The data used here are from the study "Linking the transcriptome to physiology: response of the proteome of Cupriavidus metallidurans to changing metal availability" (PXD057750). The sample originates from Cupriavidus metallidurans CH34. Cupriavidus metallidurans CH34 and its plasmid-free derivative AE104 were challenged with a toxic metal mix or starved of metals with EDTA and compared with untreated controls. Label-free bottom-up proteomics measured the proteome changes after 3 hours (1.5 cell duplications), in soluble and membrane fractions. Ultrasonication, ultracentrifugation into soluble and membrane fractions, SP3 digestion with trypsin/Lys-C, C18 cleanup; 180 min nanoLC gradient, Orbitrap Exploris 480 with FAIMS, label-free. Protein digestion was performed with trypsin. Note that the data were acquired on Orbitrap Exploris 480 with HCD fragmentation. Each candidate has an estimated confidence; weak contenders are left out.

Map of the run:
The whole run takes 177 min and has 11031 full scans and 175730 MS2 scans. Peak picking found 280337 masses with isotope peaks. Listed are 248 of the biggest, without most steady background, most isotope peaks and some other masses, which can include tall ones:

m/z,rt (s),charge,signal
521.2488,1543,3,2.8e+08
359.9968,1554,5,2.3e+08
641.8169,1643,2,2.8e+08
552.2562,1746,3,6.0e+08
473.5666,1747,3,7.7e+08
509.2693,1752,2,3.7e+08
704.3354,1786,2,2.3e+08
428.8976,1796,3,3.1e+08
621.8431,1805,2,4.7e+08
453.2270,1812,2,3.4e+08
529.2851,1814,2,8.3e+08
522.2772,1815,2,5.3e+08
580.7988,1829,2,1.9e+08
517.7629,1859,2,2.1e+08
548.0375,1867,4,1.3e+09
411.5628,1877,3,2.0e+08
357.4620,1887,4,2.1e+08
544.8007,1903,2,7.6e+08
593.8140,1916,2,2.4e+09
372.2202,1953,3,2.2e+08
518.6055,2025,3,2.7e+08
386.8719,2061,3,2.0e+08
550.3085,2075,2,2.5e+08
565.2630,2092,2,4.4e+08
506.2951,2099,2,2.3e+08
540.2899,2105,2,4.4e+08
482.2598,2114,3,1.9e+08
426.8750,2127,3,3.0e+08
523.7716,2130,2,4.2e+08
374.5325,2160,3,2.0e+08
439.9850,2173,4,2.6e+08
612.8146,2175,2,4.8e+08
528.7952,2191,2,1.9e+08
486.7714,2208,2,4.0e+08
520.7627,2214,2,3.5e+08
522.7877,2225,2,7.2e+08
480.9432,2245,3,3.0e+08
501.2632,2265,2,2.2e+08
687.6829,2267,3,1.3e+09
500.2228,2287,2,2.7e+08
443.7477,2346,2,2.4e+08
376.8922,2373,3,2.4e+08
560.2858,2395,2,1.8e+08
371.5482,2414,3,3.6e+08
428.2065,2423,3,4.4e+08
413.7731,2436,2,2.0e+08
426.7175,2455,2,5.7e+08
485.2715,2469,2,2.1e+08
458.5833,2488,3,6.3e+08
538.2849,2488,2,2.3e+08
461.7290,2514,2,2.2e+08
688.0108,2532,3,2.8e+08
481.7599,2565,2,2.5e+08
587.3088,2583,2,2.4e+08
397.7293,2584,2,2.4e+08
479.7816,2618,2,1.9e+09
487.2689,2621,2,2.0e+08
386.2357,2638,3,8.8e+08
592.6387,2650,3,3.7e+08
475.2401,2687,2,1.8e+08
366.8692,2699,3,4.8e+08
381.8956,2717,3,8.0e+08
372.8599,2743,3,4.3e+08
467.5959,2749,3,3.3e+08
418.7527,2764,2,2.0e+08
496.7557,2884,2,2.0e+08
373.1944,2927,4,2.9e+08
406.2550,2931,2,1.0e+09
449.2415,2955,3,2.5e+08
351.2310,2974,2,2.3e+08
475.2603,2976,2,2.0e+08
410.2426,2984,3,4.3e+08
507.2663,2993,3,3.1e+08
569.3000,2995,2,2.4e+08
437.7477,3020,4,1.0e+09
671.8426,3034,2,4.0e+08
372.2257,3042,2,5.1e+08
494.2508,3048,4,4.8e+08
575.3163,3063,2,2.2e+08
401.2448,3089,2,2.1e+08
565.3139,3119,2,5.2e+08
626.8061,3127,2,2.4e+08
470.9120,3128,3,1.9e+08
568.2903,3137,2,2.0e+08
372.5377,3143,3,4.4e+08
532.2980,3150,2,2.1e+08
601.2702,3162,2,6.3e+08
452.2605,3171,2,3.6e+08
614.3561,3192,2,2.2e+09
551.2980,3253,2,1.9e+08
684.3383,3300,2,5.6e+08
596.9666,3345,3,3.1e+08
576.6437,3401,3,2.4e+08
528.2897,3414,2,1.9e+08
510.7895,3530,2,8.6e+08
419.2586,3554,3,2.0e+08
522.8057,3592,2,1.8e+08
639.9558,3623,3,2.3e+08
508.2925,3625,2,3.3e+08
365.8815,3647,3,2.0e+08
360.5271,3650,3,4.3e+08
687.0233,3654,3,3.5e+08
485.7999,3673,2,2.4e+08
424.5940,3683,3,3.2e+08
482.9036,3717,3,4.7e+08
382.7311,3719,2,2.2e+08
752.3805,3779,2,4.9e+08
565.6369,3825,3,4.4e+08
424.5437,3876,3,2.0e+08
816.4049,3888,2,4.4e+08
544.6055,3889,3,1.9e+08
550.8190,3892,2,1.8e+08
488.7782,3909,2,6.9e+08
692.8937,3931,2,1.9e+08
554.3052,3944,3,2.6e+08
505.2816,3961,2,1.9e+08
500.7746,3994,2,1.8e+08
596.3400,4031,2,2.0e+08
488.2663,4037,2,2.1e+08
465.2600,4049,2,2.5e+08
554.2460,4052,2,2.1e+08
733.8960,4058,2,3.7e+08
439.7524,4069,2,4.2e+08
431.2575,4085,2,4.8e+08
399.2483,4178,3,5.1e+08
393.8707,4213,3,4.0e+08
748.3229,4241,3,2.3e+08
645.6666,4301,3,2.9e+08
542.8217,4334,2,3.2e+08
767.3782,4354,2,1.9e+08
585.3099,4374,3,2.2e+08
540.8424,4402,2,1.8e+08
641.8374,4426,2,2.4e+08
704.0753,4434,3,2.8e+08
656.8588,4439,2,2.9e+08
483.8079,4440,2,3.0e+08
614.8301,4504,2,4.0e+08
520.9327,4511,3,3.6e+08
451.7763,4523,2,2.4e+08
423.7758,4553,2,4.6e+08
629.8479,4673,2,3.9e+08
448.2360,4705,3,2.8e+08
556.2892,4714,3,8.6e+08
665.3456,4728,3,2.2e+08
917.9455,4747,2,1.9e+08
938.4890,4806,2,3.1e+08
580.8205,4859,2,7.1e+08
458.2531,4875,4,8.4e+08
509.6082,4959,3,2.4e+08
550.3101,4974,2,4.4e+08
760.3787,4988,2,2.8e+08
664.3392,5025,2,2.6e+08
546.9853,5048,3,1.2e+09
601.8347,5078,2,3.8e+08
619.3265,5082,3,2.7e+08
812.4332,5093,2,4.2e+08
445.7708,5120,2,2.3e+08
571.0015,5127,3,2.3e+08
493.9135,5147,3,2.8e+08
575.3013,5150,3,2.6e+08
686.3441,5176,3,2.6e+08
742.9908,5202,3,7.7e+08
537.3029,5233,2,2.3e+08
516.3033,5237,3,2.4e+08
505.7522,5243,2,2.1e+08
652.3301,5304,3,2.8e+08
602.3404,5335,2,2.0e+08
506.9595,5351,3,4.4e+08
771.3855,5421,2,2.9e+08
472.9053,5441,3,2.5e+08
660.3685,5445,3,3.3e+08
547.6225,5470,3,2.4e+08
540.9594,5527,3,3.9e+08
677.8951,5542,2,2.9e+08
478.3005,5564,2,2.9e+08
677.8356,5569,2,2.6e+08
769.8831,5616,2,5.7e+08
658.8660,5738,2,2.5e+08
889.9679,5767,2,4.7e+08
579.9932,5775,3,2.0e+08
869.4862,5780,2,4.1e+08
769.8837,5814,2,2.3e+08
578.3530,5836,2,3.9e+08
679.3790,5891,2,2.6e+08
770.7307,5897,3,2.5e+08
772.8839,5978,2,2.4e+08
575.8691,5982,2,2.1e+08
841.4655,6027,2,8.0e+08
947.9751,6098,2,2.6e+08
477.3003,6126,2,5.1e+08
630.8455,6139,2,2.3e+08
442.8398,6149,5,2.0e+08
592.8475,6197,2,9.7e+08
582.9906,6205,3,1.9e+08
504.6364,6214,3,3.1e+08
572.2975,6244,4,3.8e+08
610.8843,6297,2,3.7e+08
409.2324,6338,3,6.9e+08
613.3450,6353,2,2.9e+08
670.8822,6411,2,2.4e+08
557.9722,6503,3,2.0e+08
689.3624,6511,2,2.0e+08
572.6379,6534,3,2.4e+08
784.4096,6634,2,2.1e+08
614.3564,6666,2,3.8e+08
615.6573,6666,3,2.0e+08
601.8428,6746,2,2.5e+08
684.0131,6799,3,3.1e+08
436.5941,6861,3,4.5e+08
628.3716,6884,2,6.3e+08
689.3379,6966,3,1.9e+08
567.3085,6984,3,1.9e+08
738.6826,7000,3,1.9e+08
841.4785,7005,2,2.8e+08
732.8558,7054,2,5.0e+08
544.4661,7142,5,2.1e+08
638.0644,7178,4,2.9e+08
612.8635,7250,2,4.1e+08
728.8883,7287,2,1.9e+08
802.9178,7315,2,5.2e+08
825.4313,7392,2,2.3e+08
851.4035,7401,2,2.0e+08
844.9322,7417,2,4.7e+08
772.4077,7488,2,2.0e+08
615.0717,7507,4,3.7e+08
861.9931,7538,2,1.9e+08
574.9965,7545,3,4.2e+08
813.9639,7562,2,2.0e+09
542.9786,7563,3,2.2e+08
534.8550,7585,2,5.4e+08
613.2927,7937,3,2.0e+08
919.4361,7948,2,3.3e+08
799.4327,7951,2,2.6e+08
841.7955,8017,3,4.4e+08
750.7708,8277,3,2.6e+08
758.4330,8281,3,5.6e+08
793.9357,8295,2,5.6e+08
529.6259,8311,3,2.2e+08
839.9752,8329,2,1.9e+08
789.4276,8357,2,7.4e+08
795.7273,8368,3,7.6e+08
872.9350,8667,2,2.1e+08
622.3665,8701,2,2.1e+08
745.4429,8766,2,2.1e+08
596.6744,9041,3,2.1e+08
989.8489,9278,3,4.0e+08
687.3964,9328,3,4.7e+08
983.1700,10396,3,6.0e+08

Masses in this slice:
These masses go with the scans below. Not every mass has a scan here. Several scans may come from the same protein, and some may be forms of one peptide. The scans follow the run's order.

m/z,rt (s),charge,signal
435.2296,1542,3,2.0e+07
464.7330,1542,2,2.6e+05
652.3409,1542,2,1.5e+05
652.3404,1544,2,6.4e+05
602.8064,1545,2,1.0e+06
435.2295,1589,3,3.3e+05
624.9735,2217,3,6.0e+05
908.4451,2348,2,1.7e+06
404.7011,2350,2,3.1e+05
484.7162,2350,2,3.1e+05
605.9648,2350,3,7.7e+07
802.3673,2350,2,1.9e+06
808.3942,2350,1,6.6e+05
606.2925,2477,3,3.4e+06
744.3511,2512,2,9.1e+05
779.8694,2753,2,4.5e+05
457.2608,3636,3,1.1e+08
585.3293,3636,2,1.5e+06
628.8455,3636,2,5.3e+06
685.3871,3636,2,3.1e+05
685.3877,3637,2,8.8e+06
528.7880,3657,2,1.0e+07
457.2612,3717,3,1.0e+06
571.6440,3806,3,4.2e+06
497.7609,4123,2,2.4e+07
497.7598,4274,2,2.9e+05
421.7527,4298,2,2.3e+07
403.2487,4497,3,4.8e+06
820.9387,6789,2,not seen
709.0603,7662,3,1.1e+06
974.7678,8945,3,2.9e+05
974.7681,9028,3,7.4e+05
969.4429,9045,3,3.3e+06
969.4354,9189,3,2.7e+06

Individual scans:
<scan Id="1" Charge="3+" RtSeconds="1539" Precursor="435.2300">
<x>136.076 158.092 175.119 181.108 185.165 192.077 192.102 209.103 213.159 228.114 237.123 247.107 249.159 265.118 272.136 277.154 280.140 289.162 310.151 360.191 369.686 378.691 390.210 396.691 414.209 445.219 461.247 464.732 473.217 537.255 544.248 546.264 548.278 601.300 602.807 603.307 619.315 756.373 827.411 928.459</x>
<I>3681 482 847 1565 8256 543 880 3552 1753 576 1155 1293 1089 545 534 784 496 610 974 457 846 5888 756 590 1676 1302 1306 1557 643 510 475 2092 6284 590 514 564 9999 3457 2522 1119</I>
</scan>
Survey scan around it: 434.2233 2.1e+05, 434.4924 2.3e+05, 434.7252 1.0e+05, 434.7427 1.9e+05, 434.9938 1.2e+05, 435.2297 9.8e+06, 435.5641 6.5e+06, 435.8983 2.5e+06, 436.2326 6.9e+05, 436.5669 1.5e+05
Candidate sequences:
- VLYTAHASATGGR [99%]
Labelled peaks: 175.12: y1, 289.16: y3, 390.21: y4, 461.25: y5, 548.28: y6, 619.32: y7, 756.37: y8, 378.69: y8++, 827.41: y9, 414.21: y9++, 928.46: y10, 464.73: y10++, 546.26: y11++, 602.81: y12++, 213.16: b2, 158.09: y1-NH3, 272.14: y3-NH3, 601.30: y7-H2O, 369.69: y8-H2O++, 537.26: y11-H2O++, 185.17: a2, 181.11: internal-AH-CO, 209.10: internal-AH, 237.12: internal-YT-CO, 247.11: internal-YT-H2O, 249.16: internal-LY-CO, 265.12: internal-YT, 277.15: internal-LY, 280.14: internal-AHA, 310.15: internal-TAH, 473.22: internal-YTAH, 136.08: imm. Y, 603.31: y12++ M+1

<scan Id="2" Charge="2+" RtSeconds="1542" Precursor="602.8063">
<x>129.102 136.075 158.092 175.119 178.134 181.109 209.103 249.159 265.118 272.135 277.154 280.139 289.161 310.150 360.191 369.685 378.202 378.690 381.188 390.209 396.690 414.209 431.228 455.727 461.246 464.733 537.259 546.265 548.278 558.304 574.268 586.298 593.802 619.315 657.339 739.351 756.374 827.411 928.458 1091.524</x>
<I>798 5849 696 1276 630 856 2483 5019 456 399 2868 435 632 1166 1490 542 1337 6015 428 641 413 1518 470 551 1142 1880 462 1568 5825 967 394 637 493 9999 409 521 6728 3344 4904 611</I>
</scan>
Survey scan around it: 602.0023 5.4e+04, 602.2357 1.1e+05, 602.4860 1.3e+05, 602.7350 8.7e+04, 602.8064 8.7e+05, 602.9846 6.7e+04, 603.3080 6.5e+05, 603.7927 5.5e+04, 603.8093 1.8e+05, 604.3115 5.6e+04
Compared with scan 1, the neutral mass is about 99.07 Da lighter. Recurring here: scan 1's y7, y8, y8++, y9, y9++, y10, y10++ and y11++.
Candidate sequences:
- LYTAHASATGGR [99%]
Labelled peaks: 175.12: y1, 289.16: y3, 390.21: y4, 461.25: y5, 548.28: y6, 619.32: y7, 756.37: y8, 378.69: y8++, 827.41: y9, 414.21: y9++, 928.46: y10, 464.73: y10++, 1091.52: y11, 546.27: y11++, 277.15: b2, 378.20: b3, 586.30: b5, 657.34: b6, 158.09: y1-NH3, 272.14: y3-NH3, 739.35: y8-NH3, 369.69: y8-H2O++, 455.73: y10-H2O++, 537.26: y11-H2O++, 360.19: b3-H2O, 431.23: b4-H2O, 249.16: a2, 558.30: a5, 593.80: precursor-H2O++, 181.11: internal-AH-CO, 209.10: internal-AH, 265.12: internal-YT, 280.14: internal-AHA, 310.15: internal-TAH, 381.19: internal-TAHA, 136.08: imm. Y

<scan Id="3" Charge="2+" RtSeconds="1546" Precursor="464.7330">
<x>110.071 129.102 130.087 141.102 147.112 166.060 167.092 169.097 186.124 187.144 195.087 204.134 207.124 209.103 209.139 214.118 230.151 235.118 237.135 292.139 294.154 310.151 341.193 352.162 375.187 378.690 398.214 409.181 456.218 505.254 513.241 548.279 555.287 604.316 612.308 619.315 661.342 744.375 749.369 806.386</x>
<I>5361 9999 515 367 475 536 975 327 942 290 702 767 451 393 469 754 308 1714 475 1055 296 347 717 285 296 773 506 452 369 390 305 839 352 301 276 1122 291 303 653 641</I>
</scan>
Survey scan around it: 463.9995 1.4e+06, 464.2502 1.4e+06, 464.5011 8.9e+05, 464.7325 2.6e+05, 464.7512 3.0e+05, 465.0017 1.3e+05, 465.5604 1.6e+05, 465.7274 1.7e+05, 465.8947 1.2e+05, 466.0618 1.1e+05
Compared with scan 2, this peptide measures about 276.15 Da lighter. Recurring here: scan 2's y6, y7 and y8++. Moved by the same mass: scan 2's b5 to 310.15 (b3 here).
Candidate sequences:
- TAHASATGGR [60%]
Labelled peaks: 548.28: y6, 619.32: y7, 378.69: y8++, 310.15: b3, 292.14: b3-H2O, 456.22: precursor-NH3++, 110.07: imm. H

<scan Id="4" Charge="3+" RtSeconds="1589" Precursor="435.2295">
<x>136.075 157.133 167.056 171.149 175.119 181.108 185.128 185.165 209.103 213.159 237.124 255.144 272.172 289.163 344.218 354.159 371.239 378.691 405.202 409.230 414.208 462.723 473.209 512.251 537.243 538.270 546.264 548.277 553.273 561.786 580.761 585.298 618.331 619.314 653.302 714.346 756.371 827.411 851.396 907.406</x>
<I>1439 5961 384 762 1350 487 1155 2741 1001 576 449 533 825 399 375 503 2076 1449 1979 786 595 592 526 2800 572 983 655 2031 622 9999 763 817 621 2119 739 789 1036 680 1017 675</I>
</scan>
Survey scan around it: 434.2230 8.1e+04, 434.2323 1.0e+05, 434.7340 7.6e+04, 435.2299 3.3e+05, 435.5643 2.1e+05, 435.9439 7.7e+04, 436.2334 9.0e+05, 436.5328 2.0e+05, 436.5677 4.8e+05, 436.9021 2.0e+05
The same precursor as scan 1. Shared peaks include scan 1's y3, y6, y7, y8, y8++, y9, y9++ and y11++.
Candidate sequences:
- VLYTAHASATGGR [99%]
Labelled peaks: 175.12: y1, 289.16: y3, 548.28: y6, 619.31: y7, 756.37: y8, 378.69: y8++, 827.41: y9, 414.21: y9++, 546.26: y11++, 213.16: b2, 405.20: y9-H2O++, 185.17: a2, 136.08: imm. Y

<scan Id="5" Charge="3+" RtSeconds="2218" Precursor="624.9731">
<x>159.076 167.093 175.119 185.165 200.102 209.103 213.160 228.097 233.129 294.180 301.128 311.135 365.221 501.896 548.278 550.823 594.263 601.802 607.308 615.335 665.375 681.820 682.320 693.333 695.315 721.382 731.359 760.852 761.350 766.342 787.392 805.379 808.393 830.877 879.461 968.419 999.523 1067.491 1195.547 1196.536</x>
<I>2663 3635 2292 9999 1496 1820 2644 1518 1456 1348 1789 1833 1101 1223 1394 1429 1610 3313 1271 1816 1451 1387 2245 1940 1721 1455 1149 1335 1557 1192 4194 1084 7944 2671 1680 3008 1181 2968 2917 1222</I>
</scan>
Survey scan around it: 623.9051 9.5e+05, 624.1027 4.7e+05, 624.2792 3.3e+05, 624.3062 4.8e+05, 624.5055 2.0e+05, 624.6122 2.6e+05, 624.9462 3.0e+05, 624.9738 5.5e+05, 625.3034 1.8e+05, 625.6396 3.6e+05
Candidate sequences:
- LVEAAH[Carbamidomethyl]QVC[Carbamidomethyl]PYSNATR [90%]
Labelled peaks: 175.12: y1, 548.28: y5, 808.39: y7, 968.42: y8, 1067.49: y9, 1195.55: y10, 695.32: y11++, 830.88: y14++, 213.16: b2, 693.33: y6-H2O, 185.17: a2

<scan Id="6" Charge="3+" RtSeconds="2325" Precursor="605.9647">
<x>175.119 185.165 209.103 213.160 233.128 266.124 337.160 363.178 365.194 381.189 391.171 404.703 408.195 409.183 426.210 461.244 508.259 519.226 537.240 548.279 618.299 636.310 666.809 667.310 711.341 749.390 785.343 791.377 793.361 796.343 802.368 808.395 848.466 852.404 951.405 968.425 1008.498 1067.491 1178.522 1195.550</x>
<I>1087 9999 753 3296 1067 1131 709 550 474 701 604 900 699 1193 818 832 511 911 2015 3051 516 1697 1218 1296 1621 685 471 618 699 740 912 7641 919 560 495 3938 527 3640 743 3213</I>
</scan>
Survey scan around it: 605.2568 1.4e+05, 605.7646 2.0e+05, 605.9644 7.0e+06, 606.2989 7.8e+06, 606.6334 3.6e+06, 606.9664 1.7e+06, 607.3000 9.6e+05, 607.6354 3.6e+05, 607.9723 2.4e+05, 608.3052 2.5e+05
Compared with scan 5, this peptide measures about 57.03 Da lighter. The peaks in common include that scan's b2, y1, y5, y7, y8, y9 and y10. Moved by the same mass, divided by the ion's charge: that scan's y11++ to 666.81, y14++ to 802.37.
Candidate sequences:
- LVEAAHQVC[Carbamidomethyl]PYSNATR [99%]
Labelled peaks: 175.12: y1, 461.24: y4, 548.28: y5, 711.34: y6, 808.40: y7, 404.70: y7++, 968.43: y8, 1067.49: y9, 1195.55: y10, 666.81: y11++, 802.37: y14++, 213.16: b2, 749.39: b7, 848.47: b8, 1008.50: b9, 951.41: y8-NH3, 1178.52: y10-NH3, 793.36: y14-H2O++, 185.17: a2, 209.10: internal-AH, 266.12: internal-HQ, 337.16: internal-AHQ, 365.19: internal-HQV, 409.18: internal-EAAH, 667.31: y11++ M+1

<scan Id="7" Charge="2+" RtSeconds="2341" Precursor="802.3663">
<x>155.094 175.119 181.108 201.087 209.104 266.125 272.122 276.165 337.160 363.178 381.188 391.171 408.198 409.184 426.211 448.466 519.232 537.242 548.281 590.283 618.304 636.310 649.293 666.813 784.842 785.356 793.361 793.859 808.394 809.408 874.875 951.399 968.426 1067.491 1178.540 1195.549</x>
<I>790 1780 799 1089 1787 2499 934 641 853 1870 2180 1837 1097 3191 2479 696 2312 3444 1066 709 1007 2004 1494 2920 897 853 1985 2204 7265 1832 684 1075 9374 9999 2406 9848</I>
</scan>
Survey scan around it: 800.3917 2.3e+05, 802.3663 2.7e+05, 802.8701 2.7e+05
Compared with scan 6, the neutral mass is about 212.15 Da lighter. The two peak together, so the shorter may have broken off the longer in the ion source. The peaks in common include scan 6's y1, y5, y7, y8, y9, y10 and y11++. Shifted by that mass: that scan's b7 to 537.24 (b5 here), b8 to 636.31 (b6 here).
Candidate sequences:
- EAAHQVC[Carbamidomethyl]PYSNATR [99%]
Labelled peaks: 175.12: y1, 276.17: y2, 548.28: y5, 808.39: y7, 968.43: y8, 1067.49: y9, 1195.55: y10, 666.81: y11++, 201.09: b2, 272.12: b3, 409.18: b4, 537.24: b5, 636.31: b6, 951.40: y8-NH3, 1178.54: y10-NH3, 391.17: b4-H2O, 519.23: b5-H2O, 618.30: b6-H2O, 381.19: a4, 793.36: precursor-H2O++, 793.86: precursor-NH3++, 181.11: internal-AH-CO, 209.10: internal-AH, 266.13: internal-HQ, 337.16: internal-AHQ, 408.20: internal-AAHQ

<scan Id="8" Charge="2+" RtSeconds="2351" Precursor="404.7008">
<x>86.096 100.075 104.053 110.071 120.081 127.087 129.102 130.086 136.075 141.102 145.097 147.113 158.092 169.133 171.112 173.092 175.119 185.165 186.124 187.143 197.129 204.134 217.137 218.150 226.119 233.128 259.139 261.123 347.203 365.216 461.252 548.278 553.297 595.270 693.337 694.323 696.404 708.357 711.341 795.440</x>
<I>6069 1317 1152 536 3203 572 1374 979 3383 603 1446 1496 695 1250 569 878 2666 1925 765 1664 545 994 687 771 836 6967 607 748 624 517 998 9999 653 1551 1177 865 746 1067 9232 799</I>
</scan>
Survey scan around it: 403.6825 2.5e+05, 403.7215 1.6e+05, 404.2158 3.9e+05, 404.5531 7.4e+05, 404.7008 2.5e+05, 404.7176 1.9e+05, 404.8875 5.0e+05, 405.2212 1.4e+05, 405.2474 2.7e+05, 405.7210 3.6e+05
Compared with scan 6, this peptide measures about 1007.49 Da lighter. The two peak together, so the shorter may have broken off the longer in the ion source. The peaks in common include scan 6's y1, y5 and y6.
Candidate sequences:
- PYSNATR [99%]
Labelled peaks: 175.12: y1, 347.20: y3, 548.28: y5, 711.34: y6, 261.12: b2, 158.09: y1-NH3, 259.14: y2-NH3, 693.34: y6-H2O, 233.13: a2, 145.10: internal-AT-CO, 173.09: internal-AT, 136.08: imm. Y

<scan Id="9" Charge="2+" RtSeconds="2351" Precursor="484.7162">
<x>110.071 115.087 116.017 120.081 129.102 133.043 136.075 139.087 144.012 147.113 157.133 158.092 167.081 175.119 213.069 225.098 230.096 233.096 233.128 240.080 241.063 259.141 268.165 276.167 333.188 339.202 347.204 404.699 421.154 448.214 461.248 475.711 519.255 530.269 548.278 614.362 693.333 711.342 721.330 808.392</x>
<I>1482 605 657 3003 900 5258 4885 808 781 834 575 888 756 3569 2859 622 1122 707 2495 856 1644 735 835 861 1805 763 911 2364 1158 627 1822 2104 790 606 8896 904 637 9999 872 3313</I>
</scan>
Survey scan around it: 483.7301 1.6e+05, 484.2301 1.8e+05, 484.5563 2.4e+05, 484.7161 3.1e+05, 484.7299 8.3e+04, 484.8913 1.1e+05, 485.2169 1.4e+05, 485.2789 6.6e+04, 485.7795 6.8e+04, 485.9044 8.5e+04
Against scan 8, this peptide measures about 160.03 Da heavier. The two peak together, so the shorter may have broken off the longer in the ion source. The peaks in common include scan 8's y1, y3, y5 and y6. Moved by the same mass: scan 8's b2 to 421.15 (b3 here).
Candidate sequences:
- C[Carbamidomethyl]PYSNATR [99%]
Labelled peaks: 175.12: y1, 276.17: y2, 347.20: y3, 461.25: y4, 548.28: y5, 711.34: y6, 808.39: y7, 404.70: y7++, 421.15: b3, 158.09: y1-NH3, 259.14: y2-NH3, 530.27: y5-H2O, 693.33: y6-H2O, 240.08: b2-H2O, 133.04: a1, 230.10: a2, 475.71: precursor-H2O++, 136.08: imm. Y

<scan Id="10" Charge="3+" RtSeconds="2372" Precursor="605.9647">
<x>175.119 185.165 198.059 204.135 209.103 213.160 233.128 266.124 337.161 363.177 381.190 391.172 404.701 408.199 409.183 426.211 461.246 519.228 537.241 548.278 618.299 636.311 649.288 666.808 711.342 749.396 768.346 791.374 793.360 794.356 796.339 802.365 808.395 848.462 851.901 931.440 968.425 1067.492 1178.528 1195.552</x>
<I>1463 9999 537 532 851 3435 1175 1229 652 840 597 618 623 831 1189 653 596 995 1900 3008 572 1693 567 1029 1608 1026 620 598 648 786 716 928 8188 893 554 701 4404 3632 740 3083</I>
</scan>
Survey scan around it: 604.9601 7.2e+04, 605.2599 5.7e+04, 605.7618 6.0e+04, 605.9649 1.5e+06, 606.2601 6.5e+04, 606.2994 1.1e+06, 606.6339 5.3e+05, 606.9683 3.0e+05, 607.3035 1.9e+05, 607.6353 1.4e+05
Same precursor as scan 6. Shared peaks include that scan's y6, y7, y7++, y8, y9, y10, y11++ and y14++.
Candidate sequences:
- LVEAAHQVC[Carbamidomethyl]PYSNATR [99%]
Labelled peaks: 175.12: y1, 461.25: y4, 548.28: y5, 711.34: y6, 808.40: y7, 404.70: y7++, 968.43: y8, 1067.49: y9, 1195.55: y10, 666.81: y11++, 802.37: y14++, 851.90: y15++, 213.16: b2, 749.40: b7, 848.46: b8, 791.37: y7-NH3, 1178.53: y10-NH3, 793.36: y14-H2O++, 185.17: a2, 209.10: internal-AH, 266.12: internal-HQ, 337.16: internal-AHQ, 408.20: internal-AAHQ, 409.18: internal-EAAH

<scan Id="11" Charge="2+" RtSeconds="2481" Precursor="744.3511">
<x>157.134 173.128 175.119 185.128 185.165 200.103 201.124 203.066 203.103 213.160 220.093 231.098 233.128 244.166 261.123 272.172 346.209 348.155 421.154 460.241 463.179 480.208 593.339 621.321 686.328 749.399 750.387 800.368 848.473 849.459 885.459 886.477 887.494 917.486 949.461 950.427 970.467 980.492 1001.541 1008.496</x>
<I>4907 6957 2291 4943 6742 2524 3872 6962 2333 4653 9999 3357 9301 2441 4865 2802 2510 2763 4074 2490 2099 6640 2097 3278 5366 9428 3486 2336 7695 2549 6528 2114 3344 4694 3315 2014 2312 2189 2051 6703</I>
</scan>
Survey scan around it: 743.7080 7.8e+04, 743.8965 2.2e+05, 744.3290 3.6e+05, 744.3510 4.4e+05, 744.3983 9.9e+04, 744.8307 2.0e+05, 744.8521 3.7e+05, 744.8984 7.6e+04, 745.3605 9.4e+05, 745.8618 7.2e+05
Compared with scan 6, the neutral mass is about 328.18 Da lighter. Recurring here: scan 6's b2, b7, b8 and b9. Moved by the same mass: scan 6's y5 to 220.09 (y2 here), y7 to 480.21 (y4 here).
Candidate sequences:
- LVEAAHQVC[Carbamidomethyl]PYSN [85%]
Labelled peaks: 220.09: y2, 480.21: y4, 213.16: b2, 749.40: b7, 848.47: b8, 1008.50: b9, 203.07: y2-NH3, 463.18: y4-NH3, 185.17: a2, 348.16: internal-PYS, 421.15: internal-C[Carbamidomethyl]PY

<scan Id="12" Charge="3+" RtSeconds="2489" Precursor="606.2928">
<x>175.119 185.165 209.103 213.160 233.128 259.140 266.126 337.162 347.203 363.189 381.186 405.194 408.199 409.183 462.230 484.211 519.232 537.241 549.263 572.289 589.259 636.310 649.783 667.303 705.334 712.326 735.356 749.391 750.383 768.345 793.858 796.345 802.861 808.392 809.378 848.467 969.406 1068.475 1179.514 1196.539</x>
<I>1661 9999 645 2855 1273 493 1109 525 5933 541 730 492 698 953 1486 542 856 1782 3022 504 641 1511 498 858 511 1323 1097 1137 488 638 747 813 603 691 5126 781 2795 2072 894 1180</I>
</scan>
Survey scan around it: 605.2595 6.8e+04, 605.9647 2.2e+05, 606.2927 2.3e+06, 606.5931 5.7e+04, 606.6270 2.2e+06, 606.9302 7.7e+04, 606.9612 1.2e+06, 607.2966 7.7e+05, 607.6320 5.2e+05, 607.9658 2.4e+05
Relative to scan 6, this peptide measures about 0.98 Da heavier. The peaks in common include scan 6's b2, b7, b8 and y1. Shifted by that mass, divided by the ion's charge: scan 6's y4 to 462.23, y5 to 549.26, y6 to 712.33, y7 to 809.38, y7++ to 405.19.
Candidate sequences:
- LVEAAHQVC[Carbamidomethyl]PYSN[Deamidated]ATR [99%]
Labelled peaks: 175.12: y1, 347.20: y3, 462.23: y4, 549.26: y5, 712.33: y6, 809.38: y7, 405.19: y7++, 969.41: y8, 1068.48: y9, 1196.54: y10, 667.30: y11++, 802.86: y14++, 213.16: b2, 749.39: b7, 848.47: b8, 259.14: y2-NH3, 266.13: y5-H2O++, 1179.51: y10-NH3, 793.86: y14-H2O++, 185.17: a2, 209.10: internal-AH, 337.16: internal-AHQ, 408.20: internal-AAHQ, 409.18: internal-EAAH

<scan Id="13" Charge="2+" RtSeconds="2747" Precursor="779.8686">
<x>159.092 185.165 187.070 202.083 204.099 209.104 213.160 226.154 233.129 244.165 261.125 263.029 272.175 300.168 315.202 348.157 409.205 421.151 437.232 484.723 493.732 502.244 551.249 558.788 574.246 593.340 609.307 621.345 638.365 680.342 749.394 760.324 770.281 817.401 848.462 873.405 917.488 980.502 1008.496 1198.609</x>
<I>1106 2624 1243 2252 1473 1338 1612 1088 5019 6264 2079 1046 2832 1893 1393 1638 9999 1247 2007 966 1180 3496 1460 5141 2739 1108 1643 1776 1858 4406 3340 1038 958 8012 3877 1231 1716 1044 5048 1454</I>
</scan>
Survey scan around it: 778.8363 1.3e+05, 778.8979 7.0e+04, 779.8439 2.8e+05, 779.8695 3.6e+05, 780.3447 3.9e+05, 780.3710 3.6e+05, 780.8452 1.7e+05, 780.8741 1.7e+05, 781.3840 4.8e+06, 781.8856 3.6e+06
Against scan 11, the neutral mass is about 71.04 Da heavier. Recurring here: scan 11's b2, b7, b8 and b9. Moved by the same mass: that scan's y4 to 551.25 (y5 here).
Candidate sequences:
- LVEAAHQVC[Carbamidomethyl]PYSNA [90%]
Labelled peaks: 204.10: y2, 551.25: y5, 213.16: b2, 621.35: b6, 749.39: b7, 848.46: b8, 1008.50: b9, 187.07: y2-NH3, 185.17: a2, 593.34: a6, 980.50: a9, 348.16: internal-PYS

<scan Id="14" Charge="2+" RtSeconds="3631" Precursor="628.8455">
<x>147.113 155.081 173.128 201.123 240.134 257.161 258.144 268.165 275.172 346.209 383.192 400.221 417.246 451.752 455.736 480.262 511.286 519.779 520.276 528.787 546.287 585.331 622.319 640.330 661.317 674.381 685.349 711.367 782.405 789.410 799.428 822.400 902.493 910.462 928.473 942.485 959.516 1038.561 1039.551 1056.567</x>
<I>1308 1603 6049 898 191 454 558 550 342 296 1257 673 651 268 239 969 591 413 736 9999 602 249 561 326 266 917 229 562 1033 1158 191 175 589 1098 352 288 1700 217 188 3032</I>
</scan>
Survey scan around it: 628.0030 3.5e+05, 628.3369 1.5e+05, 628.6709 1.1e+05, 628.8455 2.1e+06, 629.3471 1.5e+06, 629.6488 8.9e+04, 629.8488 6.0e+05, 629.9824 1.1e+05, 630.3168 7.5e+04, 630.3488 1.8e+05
Candidate sequences:
- SLPGLDKEAAQK [99%]
Labelled peaks: 147.11: y1, 275.17: y2, 346.21: y3, 417.25: y4, 546.29: y5, 674.38: y6, 789.41: y7, 902.49: y8, 451.75: y8++, 959.52: y9, 480.26: y9++, 1056.57: y10, 528.79: y10++, 585.33: y11++, 201.12: b2, 257.16: y2-H2O, 258.14: y2-NH3, 400.22: y4-NH3, 942.49: y9-NH3, 1038.56: y10-H2O, 1039.55: y10-NH3, 519.78: y10-H2O++, 520.28: y10-NH3++, 173.13: a2, 155.08: internal-PG, 268.17: internal-LPG, 383.19: internal-PGLD, 511.29: internal-PGLDK, 640.33: internal-PGLDKE

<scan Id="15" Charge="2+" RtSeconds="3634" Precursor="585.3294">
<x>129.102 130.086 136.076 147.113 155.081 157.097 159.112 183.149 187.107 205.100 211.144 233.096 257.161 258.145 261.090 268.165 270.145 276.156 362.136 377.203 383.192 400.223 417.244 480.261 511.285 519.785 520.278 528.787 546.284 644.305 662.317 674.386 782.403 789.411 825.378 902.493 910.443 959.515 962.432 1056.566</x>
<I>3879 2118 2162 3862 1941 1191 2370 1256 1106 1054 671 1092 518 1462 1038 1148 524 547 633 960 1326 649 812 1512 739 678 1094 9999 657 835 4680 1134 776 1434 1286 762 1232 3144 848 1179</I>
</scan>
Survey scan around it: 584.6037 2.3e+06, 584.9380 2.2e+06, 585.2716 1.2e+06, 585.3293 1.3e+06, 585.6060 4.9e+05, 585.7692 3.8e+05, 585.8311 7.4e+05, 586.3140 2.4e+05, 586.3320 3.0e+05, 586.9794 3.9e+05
Compared with scan 14, the neutral mass is about 87.03 Da lighter. The two peak together, so the shorter may have broken off the longer in the ion source. Recurring here: scan 14's y5, y6, y7, y8, y9, y9++, y10 and y10++.
Candidate sequences:
- LPGLDKEAAQK [99%]
Labelled peaks: 147.11: y1, 417.24: y4, 546.28: y5, 674.39: y6, 789.41: y7, 902.49: y8, 959.52: y9, 480.26: y9++, 1056.57: y10, 528.79: y10++, 211.14: b2, 268.17: b3, 129.10: y1-H2O, 130.09: y1-NH3, 257.16: y2-H2O, 258.15: y2-NH3, 400.22: y4-NH3, 519.79: y10-H2O++, 520.28: y10-NH3++, 183.15: a2, 155.08: internal-PG, 383.19: internal-PGLD, 511.29: internal-PGLDK

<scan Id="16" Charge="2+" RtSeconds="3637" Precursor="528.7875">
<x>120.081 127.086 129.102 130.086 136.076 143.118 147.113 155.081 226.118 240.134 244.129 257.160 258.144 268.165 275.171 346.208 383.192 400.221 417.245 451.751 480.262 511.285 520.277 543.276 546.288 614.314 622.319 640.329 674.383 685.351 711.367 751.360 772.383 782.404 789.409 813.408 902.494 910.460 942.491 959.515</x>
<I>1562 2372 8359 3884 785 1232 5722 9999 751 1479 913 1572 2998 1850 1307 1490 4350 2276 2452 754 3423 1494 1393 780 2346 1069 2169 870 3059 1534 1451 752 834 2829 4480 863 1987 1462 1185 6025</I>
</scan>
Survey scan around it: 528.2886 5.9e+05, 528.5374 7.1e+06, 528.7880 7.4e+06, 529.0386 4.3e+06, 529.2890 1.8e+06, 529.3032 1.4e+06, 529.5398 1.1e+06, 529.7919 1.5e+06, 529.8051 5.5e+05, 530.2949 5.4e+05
Against scan 15, this peptide measures about 113.08 Da lighter. The peaks in common include scan 15's y1, y4, y5, y6, y7, y8, y9 and y9++. Shifted by that mass: scan 15's b3 to 155.08 (b2 here).
Candidate sequences:
- PGLDKEAAQK [99%]
Labelled peaks: 147.11: y1, 275.17: y2, 346.21: y3, 417.25: y4, 546.29: y5, 674.38: y6, 789.41: y7, 902.49: y8, 451.75: y8++, 959.52: y9, 480.26: y9++, 155.08: b2, 268.17: b3, 383.19: b4, 511.29: b5, 640.33: b6, 711.37: b7, 782.40: b8, 910.46: b9, 129.10: y1-H2O, 130.09: y1-NH3, 257.16: y2-H2O, 258.14: y2-NH3, 400.22: y4-NH3, 772.38: y7-NH3, 942.49: y9-NH3, 622.32: b6-H2O, 127.09: a2, 520.28: precursor-NH3++, 244.13: internal-DK

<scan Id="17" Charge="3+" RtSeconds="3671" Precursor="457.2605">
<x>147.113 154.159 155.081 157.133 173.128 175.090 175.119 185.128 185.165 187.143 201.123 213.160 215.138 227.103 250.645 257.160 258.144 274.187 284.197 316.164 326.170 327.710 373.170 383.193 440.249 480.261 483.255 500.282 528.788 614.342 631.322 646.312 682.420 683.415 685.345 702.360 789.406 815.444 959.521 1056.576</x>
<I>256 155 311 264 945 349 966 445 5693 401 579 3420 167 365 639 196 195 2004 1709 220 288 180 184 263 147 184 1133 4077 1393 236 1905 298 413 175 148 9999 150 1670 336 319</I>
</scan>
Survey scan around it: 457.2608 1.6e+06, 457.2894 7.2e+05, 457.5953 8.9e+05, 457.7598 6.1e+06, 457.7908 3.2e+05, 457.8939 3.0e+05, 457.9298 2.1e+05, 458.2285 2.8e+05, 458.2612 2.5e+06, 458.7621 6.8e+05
Against scan 14, the neutral mass is about 113.08 Da heavier. The two peak together, so the shorter may have broken off the longer in the ion source. Shared peaks include scan 14's y1, y7, y9, y9++, y10 and y10++.
Candidate sequences:
- ISLPGLDKEAAQK [90%]
Labelled peaks: 147.11: y1, 789.41: y7, 959.52: y9, 480.26: y9++, 1056.58: y10, 528.79: y10++, 201.12: b2, 257.16: y2-H2O, 258.14: y2-NH3, 173.13: a2
Probably mixed in: VLAMPEVR, 2+, precursor 457.76. Ions: 175.12: y1, 213.16: b2, 274.19: y2, 284.20: b3, 500.28: y4, 631.32: y5, 702.36: y6, 815.44: y7

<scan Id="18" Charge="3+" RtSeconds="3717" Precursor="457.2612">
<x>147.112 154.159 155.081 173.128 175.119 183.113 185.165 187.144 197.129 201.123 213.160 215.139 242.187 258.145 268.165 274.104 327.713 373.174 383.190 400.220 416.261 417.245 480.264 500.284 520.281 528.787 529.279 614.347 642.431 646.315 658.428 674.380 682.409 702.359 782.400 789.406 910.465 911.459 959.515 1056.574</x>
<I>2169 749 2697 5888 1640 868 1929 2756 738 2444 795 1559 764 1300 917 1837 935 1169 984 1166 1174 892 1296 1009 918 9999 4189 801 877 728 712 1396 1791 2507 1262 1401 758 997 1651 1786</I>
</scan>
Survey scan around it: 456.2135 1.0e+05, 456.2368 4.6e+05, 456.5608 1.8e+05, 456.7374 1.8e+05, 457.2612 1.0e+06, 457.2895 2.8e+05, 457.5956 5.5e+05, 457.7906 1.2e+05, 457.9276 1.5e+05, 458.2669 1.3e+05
Same precursor as scan 17. Shared peaks include scan 17's b2, y1, y7, y9, y9++, y10 and y10++.
Candidate sequences:
- ISLPGLDKEAAQK [99%]
Labelled peaks: 147.11: y1, 417.25: y4, 674.38: y6, 789.41: y7, 959.52: y9, 480.26: y9++, 1056.57: y10, 528.79: y10++, 201.12: b2, 258.15: y2-NH3, 400.22: y4-NH3, 520.28: y10-NH3++, 183.11: b2-H2O, 173.13: a2, 155.08: internal-PG, 268.17: internal-LPG, 373.17: internal-DKE, 383.19: internal-PGLD

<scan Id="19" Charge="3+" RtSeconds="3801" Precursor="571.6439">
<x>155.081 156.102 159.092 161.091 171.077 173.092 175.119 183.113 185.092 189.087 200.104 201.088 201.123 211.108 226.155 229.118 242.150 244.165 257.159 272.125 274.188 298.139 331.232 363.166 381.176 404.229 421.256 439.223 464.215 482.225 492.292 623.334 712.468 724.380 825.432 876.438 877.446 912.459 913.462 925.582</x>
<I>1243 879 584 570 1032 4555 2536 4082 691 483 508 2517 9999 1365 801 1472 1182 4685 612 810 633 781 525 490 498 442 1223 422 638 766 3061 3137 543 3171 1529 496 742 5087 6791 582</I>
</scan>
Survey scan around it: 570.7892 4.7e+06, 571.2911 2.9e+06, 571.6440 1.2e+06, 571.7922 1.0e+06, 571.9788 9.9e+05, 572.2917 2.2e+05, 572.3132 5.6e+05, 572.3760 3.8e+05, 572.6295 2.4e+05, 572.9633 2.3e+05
Candidate sequences:
- AESSDGQLNVK[Carbamidomethyl]LAVPK [35%]
Labelled peaks: 244.17: y2, 712.47: y6, 925.58: y8, 201.09: b2, 226.16: y2-H2O, 173.09: a2

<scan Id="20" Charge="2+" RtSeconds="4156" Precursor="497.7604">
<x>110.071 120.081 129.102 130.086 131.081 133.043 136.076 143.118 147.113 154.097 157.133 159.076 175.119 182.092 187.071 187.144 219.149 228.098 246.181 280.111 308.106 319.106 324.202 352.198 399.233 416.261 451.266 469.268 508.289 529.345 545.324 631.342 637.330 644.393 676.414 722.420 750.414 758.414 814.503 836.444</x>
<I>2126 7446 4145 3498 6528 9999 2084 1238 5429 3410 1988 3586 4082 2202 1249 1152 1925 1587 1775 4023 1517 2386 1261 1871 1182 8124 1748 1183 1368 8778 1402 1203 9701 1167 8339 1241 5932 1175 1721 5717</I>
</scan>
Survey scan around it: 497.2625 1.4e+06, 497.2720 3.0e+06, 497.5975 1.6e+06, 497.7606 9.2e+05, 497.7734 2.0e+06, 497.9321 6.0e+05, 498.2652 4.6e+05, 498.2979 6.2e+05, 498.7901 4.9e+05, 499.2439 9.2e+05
Candidate sequences:
- SAC[Carbamidomethyl]FLGAIR [99%]
Labelled peaks: 175.12: y1, 416.26: y4, 529.35: y5, 676.41: y6, 836.44: y7, 159.08: b2, 319.11: b3, 399.23: y4-NH3, 131.08: a2, 280.11: internal-C[Carbamidomethyl]F-CO, 308.11: internal-C[Carbamidomethyl]F, 120.08: imm. F, 133.04: imm. C(cam)

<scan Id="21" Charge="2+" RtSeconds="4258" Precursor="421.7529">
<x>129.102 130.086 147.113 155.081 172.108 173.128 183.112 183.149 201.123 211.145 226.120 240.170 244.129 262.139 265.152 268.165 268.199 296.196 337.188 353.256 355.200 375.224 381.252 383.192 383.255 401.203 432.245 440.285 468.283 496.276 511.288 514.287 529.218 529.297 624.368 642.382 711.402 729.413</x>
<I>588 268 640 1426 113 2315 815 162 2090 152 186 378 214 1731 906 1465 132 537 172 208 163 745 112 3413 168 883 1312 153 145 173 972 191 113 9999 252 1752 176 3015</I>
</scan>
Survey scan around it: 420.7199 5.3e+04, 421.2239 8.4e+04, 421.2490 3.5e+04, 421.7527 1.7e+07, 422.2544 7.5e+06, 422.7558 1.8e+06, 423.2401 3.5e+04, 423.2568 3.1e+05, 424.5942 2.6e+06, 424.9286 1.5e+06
Against scan 17, this peptide measures about 527.27 Da lighter. Shared peaks include scan 17's b2 and y1. Moved by the same mass, divided by the ion's charge: that scan's y7 to 262.14 (y2 here), y9 to 432.25 (y4 here), y10 to 529.30 (y5 here), y10++ to 265.15 (y5++ here).
Candidate sequences:
- ISLPGLDK [99%]
Labelled peaks: 147.11: y1, 262.14: y2, 375.22: y3, 432.25: y4, 529.30: y5, 265.15: y5++, 642.38: y6, 729.41: y7, 201.12: b2, 468.28: b5, 129.10: y1-H2O, 130.09: y1-NH3, 244.13: y2-H2O, 511.29: y5-H2O, 624.37: y6-H2O, 711.40: y7-H2O, 183.11: b2-H2O, 296.20: b3-H2O, 173.13: a2, 440.29: a5, 155.08: internal-PG, 183.15: internal-LP-CO, 211.15: internal-LP, 268.17: internal-LPG, 355.20: internal-SLPG, 381.25: internal-LPGL, 383.19: internal-PGLD

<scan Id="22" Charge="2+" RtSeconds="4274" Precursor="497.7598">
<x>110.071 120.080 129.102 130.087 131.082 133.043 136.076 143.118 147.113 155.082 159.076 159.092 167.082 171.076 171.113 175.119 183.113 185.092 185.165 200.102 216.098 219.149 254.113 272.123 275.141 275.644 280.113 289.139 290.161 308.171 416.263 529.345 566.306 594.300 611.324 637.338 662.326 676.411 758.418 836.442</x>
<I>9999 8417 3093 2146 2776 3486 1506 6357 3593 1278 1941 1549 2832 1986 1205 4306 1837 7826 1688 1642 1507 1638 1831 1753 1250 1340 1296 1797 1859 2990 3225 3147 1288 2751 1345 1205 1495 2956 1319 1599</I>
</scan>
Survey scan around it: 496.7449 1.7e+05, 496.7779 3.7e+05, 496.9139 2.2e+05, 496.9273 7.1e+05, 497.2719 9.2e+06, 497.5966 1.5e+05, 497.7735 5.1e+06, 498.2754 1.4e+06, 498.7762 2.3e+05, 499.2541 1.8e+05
The same precursor as scan 20, but 2 min later. Shared peaks include that scan's b2, y1, y4, y5, y6 and y7.
Candidate sequences:
- SAC[Carbamidomethyl]FLGAIR [99%]
Labelled peaks: 175.12: y1, 416.26: y4, 529.35: y5, 676.41: y6, 836.44: y7, 159.08: b2, 131.08: a2, 120.08: imm. F, 133.04: imm. C(cam)

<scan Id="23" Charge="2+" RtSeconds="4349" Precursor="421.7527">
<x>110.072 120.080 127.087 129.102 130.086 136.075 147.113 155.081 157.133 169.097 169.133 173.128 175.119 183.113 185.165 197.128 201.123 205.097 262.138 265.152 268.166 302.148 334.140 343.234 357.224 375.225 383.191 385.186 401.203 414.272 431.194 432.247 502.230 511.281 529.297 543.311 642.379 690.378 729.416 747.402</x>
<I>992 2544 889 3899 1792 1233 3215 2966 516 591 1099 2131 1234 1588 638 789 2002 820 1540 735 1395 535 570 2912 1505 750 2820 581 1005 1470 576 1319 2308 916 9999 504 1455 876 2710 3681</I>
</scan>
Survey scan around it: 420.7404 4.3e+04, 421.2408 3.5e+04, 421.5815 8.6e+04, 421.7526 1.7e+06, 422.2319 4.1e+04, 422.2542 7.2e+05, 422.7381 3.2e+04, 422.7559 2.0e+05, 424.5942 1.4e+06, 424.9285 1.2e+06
The same precursor as scan 21, but 2 min later. Recurring here: scan 21's y1, y2, y3, y4, y5, y5++, y6 and y7.
Candidate sequences:
- ISLPGLDK [99%]
Labelled peaks: 147.11: y1, 262.14: y2, 375.23: y3, 432.25: y4, 529.30: y5, 265.15: y5++, 642.38: y6, 729.42: y7, 201.12: b2, 129.10: y1-H2O, 130.09: y1-NH3, 511.28: y5-H2O, 183.11: b2-H2O, 173.13: a2, 127.09: internal-PG-CO, 155.08: internal-PG, 268.17: internal-LPG, 383.19: internal-PGLD

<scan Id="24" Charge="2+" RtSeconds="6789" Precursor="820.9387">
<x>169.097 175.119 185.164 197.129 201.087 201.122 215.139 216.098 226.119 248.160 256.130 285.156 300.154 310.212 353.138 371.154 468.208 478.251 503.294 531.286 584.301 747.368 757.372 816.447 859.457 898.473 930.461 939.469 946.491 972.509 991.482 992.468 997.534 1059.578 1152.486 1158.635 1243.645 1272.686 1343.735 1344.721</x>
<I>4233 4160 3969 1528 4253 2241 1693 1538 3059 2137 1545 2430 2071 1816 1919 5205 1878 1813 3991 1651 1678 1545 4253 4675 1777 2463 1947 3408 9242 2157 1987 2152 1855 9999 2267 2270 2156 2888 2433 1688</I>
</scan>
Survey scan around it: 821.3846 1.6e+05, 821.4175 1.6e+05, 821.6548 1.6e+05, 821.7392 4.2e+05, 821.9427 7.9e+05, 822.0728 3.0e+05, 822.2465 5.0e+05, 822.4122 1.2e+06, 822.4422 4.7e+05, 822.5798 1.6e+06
Candidate sequences: unassigned

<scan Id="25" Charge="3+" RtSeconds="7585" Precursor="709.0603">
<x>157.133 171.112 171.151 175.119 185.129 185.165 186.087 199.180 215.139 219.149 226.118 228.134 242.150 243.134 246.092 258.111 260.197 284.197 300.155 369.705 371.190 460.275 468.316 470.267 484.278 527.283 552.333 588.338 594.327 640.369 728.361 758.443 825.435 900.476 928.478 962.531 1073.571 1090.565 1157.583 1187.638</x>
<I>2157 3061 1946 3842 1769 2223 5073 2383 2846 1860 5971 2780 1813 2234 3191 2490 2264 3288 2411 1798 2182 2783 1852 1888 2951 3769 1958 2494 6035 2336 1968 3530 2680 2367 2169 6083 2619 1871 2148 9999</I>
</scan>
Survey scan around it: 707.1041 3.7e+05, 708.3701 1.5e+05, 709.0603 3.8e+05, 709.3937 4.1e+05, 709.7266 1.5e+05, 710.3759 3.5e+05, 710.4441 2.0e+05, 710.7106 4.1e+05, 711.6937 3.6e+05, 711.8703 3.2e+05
Candidate sequences:
- IEGAVGIGQIPQGFGIQAELK [99%]
Labelled peaks: 260.20: y2, 460.28: y4, 588.34: y5, 758.44: y7, 962.53: y9, 1187.64: y11, 594.33: y11++, 243.13: b2, 300.16: b3, 371.19: b4, 470.27: b5, 527.28: b6, 640.37: b7, 825.44: b9, 1073.57: y10-NH3, 215.14: a2, 171.11: internal-AV, 186.09: internal-GQ, 226.12: internal-PQ, 228.13: internal-GAV, 242.15: internal-QI, 258.11: internal-EGA

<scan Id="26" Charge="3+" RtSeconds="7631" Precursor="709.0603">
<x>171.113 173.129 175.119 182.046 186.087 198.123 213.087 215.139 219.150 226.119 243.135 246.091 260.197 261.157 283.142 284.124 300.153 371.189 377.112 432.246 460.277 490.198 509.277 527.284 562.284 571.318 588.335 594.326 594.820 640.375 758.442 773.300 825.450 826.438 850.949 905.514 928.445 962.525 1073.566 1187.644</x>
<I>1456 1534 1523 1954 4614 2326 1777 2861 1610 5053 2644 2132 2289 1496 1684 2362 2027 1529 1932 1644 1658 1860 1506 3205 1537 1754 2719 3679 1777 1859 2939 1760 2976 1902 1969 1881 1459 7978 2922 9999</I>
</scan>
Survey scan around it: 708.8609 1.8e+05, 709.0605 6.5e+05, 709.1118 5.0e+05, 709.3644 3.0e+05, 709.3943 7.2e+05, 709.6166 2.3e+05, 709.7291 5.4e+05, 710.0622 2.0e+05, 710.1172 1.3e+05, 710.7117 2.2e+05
The same precursor as scan 25. The peaks in common include that scan's b9, y2, y4, y5, y7, y9, y11 and y11++.
Candidate sequences:
- IEGAVGIGQIPQGFGIQAELK [99%]
Labelled peaks: 260.20: y2, 460.28: y4, 588.34: y5, 758.44: y7, 905.51: y8, 962.53: y9, 1187.64: y11, 594.33: y11++, 243.14: b2, 300.15: b3, 371.19: b4, 527.28: b6, 640.38: b7, 825.45: b9, 571.32: y5-NH3, 1073.57: y10-NH3, 509.28: b6-H2O, 215.14: a2, 171.11: internal-AV, 186.09: internal-GQ, 198.12: internal-PQ-CO, 226.12: internal-PQ, 283.14: internal-PQG

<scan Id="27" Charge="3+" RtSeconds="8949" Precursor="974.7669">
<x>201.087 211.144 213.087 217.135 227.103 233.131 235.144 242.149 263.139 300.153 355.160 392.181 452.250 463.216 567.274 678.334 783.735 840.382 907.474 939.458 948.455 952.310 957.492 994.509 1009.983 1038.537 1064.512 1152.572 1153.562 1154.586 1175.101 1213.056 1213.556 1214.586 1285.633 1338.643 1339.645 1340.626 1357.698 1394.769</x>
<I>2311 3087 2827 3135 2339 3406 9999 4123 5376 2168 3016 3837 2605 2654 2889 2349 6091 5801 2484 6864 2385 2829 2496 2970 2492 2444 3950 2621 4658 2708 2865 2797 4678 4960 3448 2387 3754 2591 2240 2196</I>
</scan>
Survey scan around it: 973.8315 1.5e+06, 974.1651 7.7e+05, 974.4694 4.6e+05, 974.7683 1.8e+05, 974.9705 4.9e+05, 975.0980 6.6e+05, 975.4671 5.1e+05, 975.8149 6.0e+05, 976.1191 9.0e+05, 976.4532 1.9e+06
Candidate sequences:
- EM[Oxidation]GGSGN[Deamidated]GMNPEQLFAAGYSAC[Carbamidomethyl]FLGAIR [45%]
- EM[Oxidation]GGSGNGMN[Deamidated]PEQLFAAGYSAC[Carbamidomethyl]FLGAIR [10%]
Labelled peaks under the best match: 907.47: y8, 994.51: y9, 1214.59: y11, 1285.63: y12, 952.31: b10, 1338.64: y13-H2O, 1339.65: y13-NH3, 213.09: b2-CH4SO

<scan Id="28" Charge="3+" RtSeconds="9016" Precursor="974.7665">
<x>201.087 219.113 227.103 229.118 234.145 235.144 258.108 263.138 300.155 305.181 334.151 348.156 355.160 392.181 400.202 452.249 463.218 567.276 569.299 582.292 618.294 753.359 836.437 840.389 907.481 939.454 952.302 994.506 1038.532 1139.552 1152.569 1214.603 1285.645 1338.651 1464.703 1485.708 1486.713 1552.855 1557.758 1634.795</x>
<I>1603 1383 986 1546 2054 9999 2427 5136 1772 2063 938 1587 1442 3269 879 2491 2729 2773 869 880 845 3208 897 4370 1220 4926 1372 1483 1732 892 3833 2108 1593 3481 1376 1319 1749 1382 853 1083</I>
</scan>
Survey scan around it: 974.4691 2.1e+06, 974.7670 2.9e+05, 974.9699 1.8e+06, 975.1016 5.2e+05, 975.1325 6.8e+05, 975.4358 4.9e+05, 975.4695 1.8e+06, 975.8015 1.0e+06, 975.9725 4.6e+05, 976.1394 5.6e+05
Candidate sequences:
- EM[Oxidation]GGSGN[Deamidated]GMNPEQLFAAGYSAC[Carbamidomethyl]FLGAIR [45%]
- EM[Oxidation]GGSGNGMN[Deamidated]PEQLFAAGYSAC[Carbamidomethyl]FLGAIR [10%]
Labelled peaks under the best match: 836.44: y7, 907.48: y8, 994.51: y9, 1214.60: y11, 1285.65: y12, 952.30: b10, 1139.55: y10-H2O, 1338.65: y13-H2O, 1485.71: y14-H2O, 1486.71: y14-NH3

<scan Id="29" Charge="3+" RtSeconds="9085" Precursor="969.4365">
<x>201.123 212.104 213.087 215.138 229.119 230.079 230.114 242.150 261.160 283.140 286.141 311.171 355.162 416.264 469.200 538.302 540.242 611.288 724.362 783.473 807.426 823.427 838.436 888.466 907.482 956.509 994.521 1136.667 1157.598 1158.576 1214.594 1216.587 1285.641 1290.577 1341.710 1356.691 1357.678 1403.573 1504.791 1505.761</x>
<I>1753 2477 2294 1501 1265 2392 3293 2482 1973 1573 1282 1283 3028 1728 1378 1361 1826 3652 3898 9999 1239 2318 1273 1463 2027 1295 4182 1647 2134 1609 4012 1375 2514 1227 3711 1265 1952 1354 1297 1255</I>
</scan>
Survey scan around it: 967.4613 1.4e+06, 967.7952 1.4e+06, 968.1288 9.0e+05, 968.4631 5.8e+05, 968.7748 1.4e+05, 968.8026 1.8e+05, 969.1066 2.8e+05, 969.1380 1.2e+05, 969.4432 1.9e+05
Candidate sequences:
- EMGGSGN[Deamidated]GMNPEQLFAAGYSAC[Carbamidomethyl]FLGAIR [70%]
- EMGGSGNGMN[Deamidated]PEQLFAAGYSAC[Carbamidomethyl]FLGAIR [15%]
Labelled peaks under the best match: 416.26: y4, 907.48: y8, 994.52: y9, 1157.60: y10, 1214.59: y11, 1285.64: y12, 1356.69: y13, 1403.57: b14, 230.08: internal-GN[Deamidated]G, 242.15: internal-LGA, 355.16: internal-PEQ

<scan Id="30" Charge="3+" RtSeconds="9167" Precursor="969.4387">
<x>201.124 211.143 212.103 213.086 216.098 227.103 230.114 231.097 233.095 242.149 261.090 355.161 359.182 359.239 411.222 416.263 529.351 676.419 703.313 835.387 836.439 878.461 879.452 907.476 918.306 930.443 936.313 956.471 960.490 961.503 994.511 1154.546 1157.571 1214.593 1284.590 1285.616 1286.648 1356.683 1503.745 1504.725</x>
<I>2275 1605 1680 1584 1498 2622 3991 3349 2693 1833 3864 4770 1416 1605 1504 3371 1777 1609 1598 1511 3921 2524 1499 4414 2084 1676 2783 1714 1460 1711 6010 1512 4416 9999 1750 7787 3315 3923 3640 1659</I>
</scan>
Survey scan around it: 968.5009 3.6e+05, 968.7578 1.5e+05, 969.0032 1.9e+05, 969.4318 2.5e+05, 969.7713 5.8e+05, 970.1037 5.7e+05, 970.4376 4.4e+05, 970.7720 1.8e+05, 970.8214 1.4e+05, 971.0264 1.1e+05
Compared with scan 20, the neutral mass is about 1911.79 Da heavier. Shared peaks include scan 20's y4, y5, y6 and y7.
Candidate sequences:
- EMGGSGN[Deamidated]GMNPEQLFAAGYSAC[Carbamidomethyl]FLGAIR [70%]
- EMGGSGNGMN[Deamidated]PEQLFAAGYSAC[Carbamidomethyl]FLGAIR [15%]
Labelled peaks under the best match: 359.24: y3, 416.26: y4, 529.35: y5, 676.42: y6, 836.44: y7, 907.48: y8, 994.51: y9, 1157.57: y10, 1214.59: y11, 1285.62: y12, 1356.68: y13, 1503.75: y14, 261.09: b2, 936.31: b10, 918.31: b10-H2O, 233.10: a2, 212.10: internal-NP, 227.10: internal-PE, 242.15: internal-QL, 355.16: internal-PEQ

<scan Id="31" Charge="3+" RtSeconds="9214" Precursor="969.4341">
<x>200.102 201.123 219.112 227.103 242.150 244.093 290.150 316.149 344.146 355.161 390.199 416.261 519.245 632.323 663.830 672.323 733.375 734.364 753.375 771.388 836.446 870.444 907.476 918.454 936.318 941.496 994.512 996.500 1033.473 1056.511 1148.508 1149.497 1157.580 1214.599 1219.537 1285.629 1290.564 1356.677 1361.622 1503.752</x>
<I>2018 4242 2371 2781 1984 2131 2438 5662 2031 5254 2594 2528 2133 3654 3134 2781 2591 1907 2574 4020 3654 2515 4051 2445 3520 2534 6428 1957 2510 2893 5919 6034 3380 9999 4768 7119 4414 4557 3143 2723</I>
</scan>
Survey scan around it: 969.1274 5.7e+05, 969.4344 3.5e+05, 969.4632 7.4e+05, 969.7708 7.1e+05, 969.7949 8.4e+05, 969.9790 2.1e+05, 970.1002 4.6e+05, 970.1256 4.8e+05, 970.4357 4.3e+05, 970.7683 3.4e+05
Candidate sequences:
- EMGGSGN[Deamidated]GMNPEQLFAAGYSAC[Carbamidomethyl]FLGAIR [60%]
- EMGGSGNGMN[Deamidated]PEQLFAAGYSAC[Carbamidomethyl]FLGAIR [20%]
The doubt is over which residue is modified.
Labelled peaks under the best match: 416.26: y4, 836.45: y7, 907.48: y8, 994.51: y9, 1157.58: y10, 1214.60: y11, 1285.63: y12, 1356.68: y13, 1503.75: y14, 936.32: b10, 200.10: internal-AAG, 242.15: internal-LGA, 290.15: internal-FAA, 355.16: internal-PEQ

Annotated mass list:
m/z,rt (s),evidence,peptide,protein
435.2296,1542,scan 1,VLYTAHASATGGR,ohrB
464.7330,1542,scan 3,TAHASATGGR (uncertain),"ohrB, if the peptide is right"
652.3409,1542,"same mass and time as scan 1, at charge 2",VLYTAHASATGGR,ohrB
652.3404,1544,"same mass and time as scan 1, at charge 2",VLYTAHASATGGR,ohrB
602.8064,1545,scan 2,LYTAHASATGGR,ohrB
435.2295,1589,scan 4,VLYTAHASATGGR,ohrB
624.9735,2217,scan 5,LVEAAH[Carbamidomethyl]QVC[Carbamidomethyl]PYSNATR,ohrB
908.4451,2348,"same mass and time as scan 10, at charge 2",LVEAAHQVC[Carbamidomethyl]PYSNATR,ohrB
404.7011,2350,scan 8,PYSNATR,ohrB
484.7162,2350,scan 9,C[Carbamidomethyl]PYSNATR,ohrB
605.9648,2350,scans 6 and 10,LVEAAHQVC[Carbamidomethyl]PYSNATR,ohrB
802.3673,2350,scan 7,EAAHQVC[Carbamidomethyl]PYSNATR,ohrB
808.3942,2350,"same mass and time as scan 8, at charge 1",PYSNATR,ohrB
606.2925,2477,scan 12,LVEAAHQVC[Carbamidomethyl]PYSN[Deamidated]ATR,ohrB
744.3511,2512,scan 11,LVEAAHQVC[Carbamidomethyl]PYSN,ohrB
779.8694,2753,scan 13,LVEAAHQVC[Carbamidomethyl]PYSNA,ohrB
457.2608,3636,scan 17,ISLPGLDKEAAQK,ohrB
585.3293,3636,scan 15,LPGLDKEAAQK,ohrB
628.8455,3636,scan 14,SLPGLDKEAAQK,ohrB
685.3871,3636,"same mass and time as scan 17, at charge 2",ISLPGLDKEAAQK,ohrB
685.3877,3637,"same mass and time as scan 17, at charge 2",ISLPGLDKEAAQK,ohrB
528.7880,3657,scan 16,PGLDKEAAQK,ohrB
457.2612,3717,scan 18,ISLPGLDKEAAQK,ohrB
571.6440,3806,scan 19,AESSDGQLNVK[Carbamidomethyl]LAVPK (only a guess),"ohrB, if the peptide is right"
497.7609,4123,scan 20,SAC[Carbamidomethyl]FLGAIR,ohrB
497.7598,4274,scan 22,SAC[Carbamidomethyl]FLGAIR,ohrB
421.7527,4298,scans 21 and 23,ISLPGLDK,ohrB
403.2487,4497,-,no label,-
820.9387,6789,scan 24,no label,-
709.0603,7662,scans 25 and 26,IEGAVGIGQIPQGFGIQAELK,ohrB
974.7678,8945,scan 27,EM[Oxidation]GGSGN[Deamidated]GMNPEQLFAAGYSAC[Carbamidomethyl]FLGAIR (only a guess),"ohrB, if the peptide is right"
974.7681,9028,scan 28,EM[Oxidation]GGSGN[Deamidated]GMNPEQLFAAGYSAC[Carbamidomethyl]FLGAIR (only a guess),"ohrB, if the peptide is right"
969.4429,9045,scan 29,EMGGSGN[Deamidated]GMNPEQLFAAGYSAC[Carbamidomethyl]FLGAIR (uncertain),ohrB
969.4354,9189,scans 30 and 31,EMGGSGN[Deamidated]GMNPEQLFAAGYSAC[Carbamidomethyl]FLGAIR (uncertain),ohrB

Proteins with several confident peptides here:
- Scans 1, 2, 4, 5, 6, 7, 8, 9, 10, 11, 12, 13, 14, 15, 16, 17, 18, 20, 21, 22, 23, 25, 26, 29 and 30: 16 peptides of Organic hydroperoxide resistance protein OhrB, 0smC family (ohrB, Q1LH86). These scans cover residues 6-18, 38-65 and 81-130 of its 140 residues. Scans 3, 19, 27, 28 and 31 may belong here too.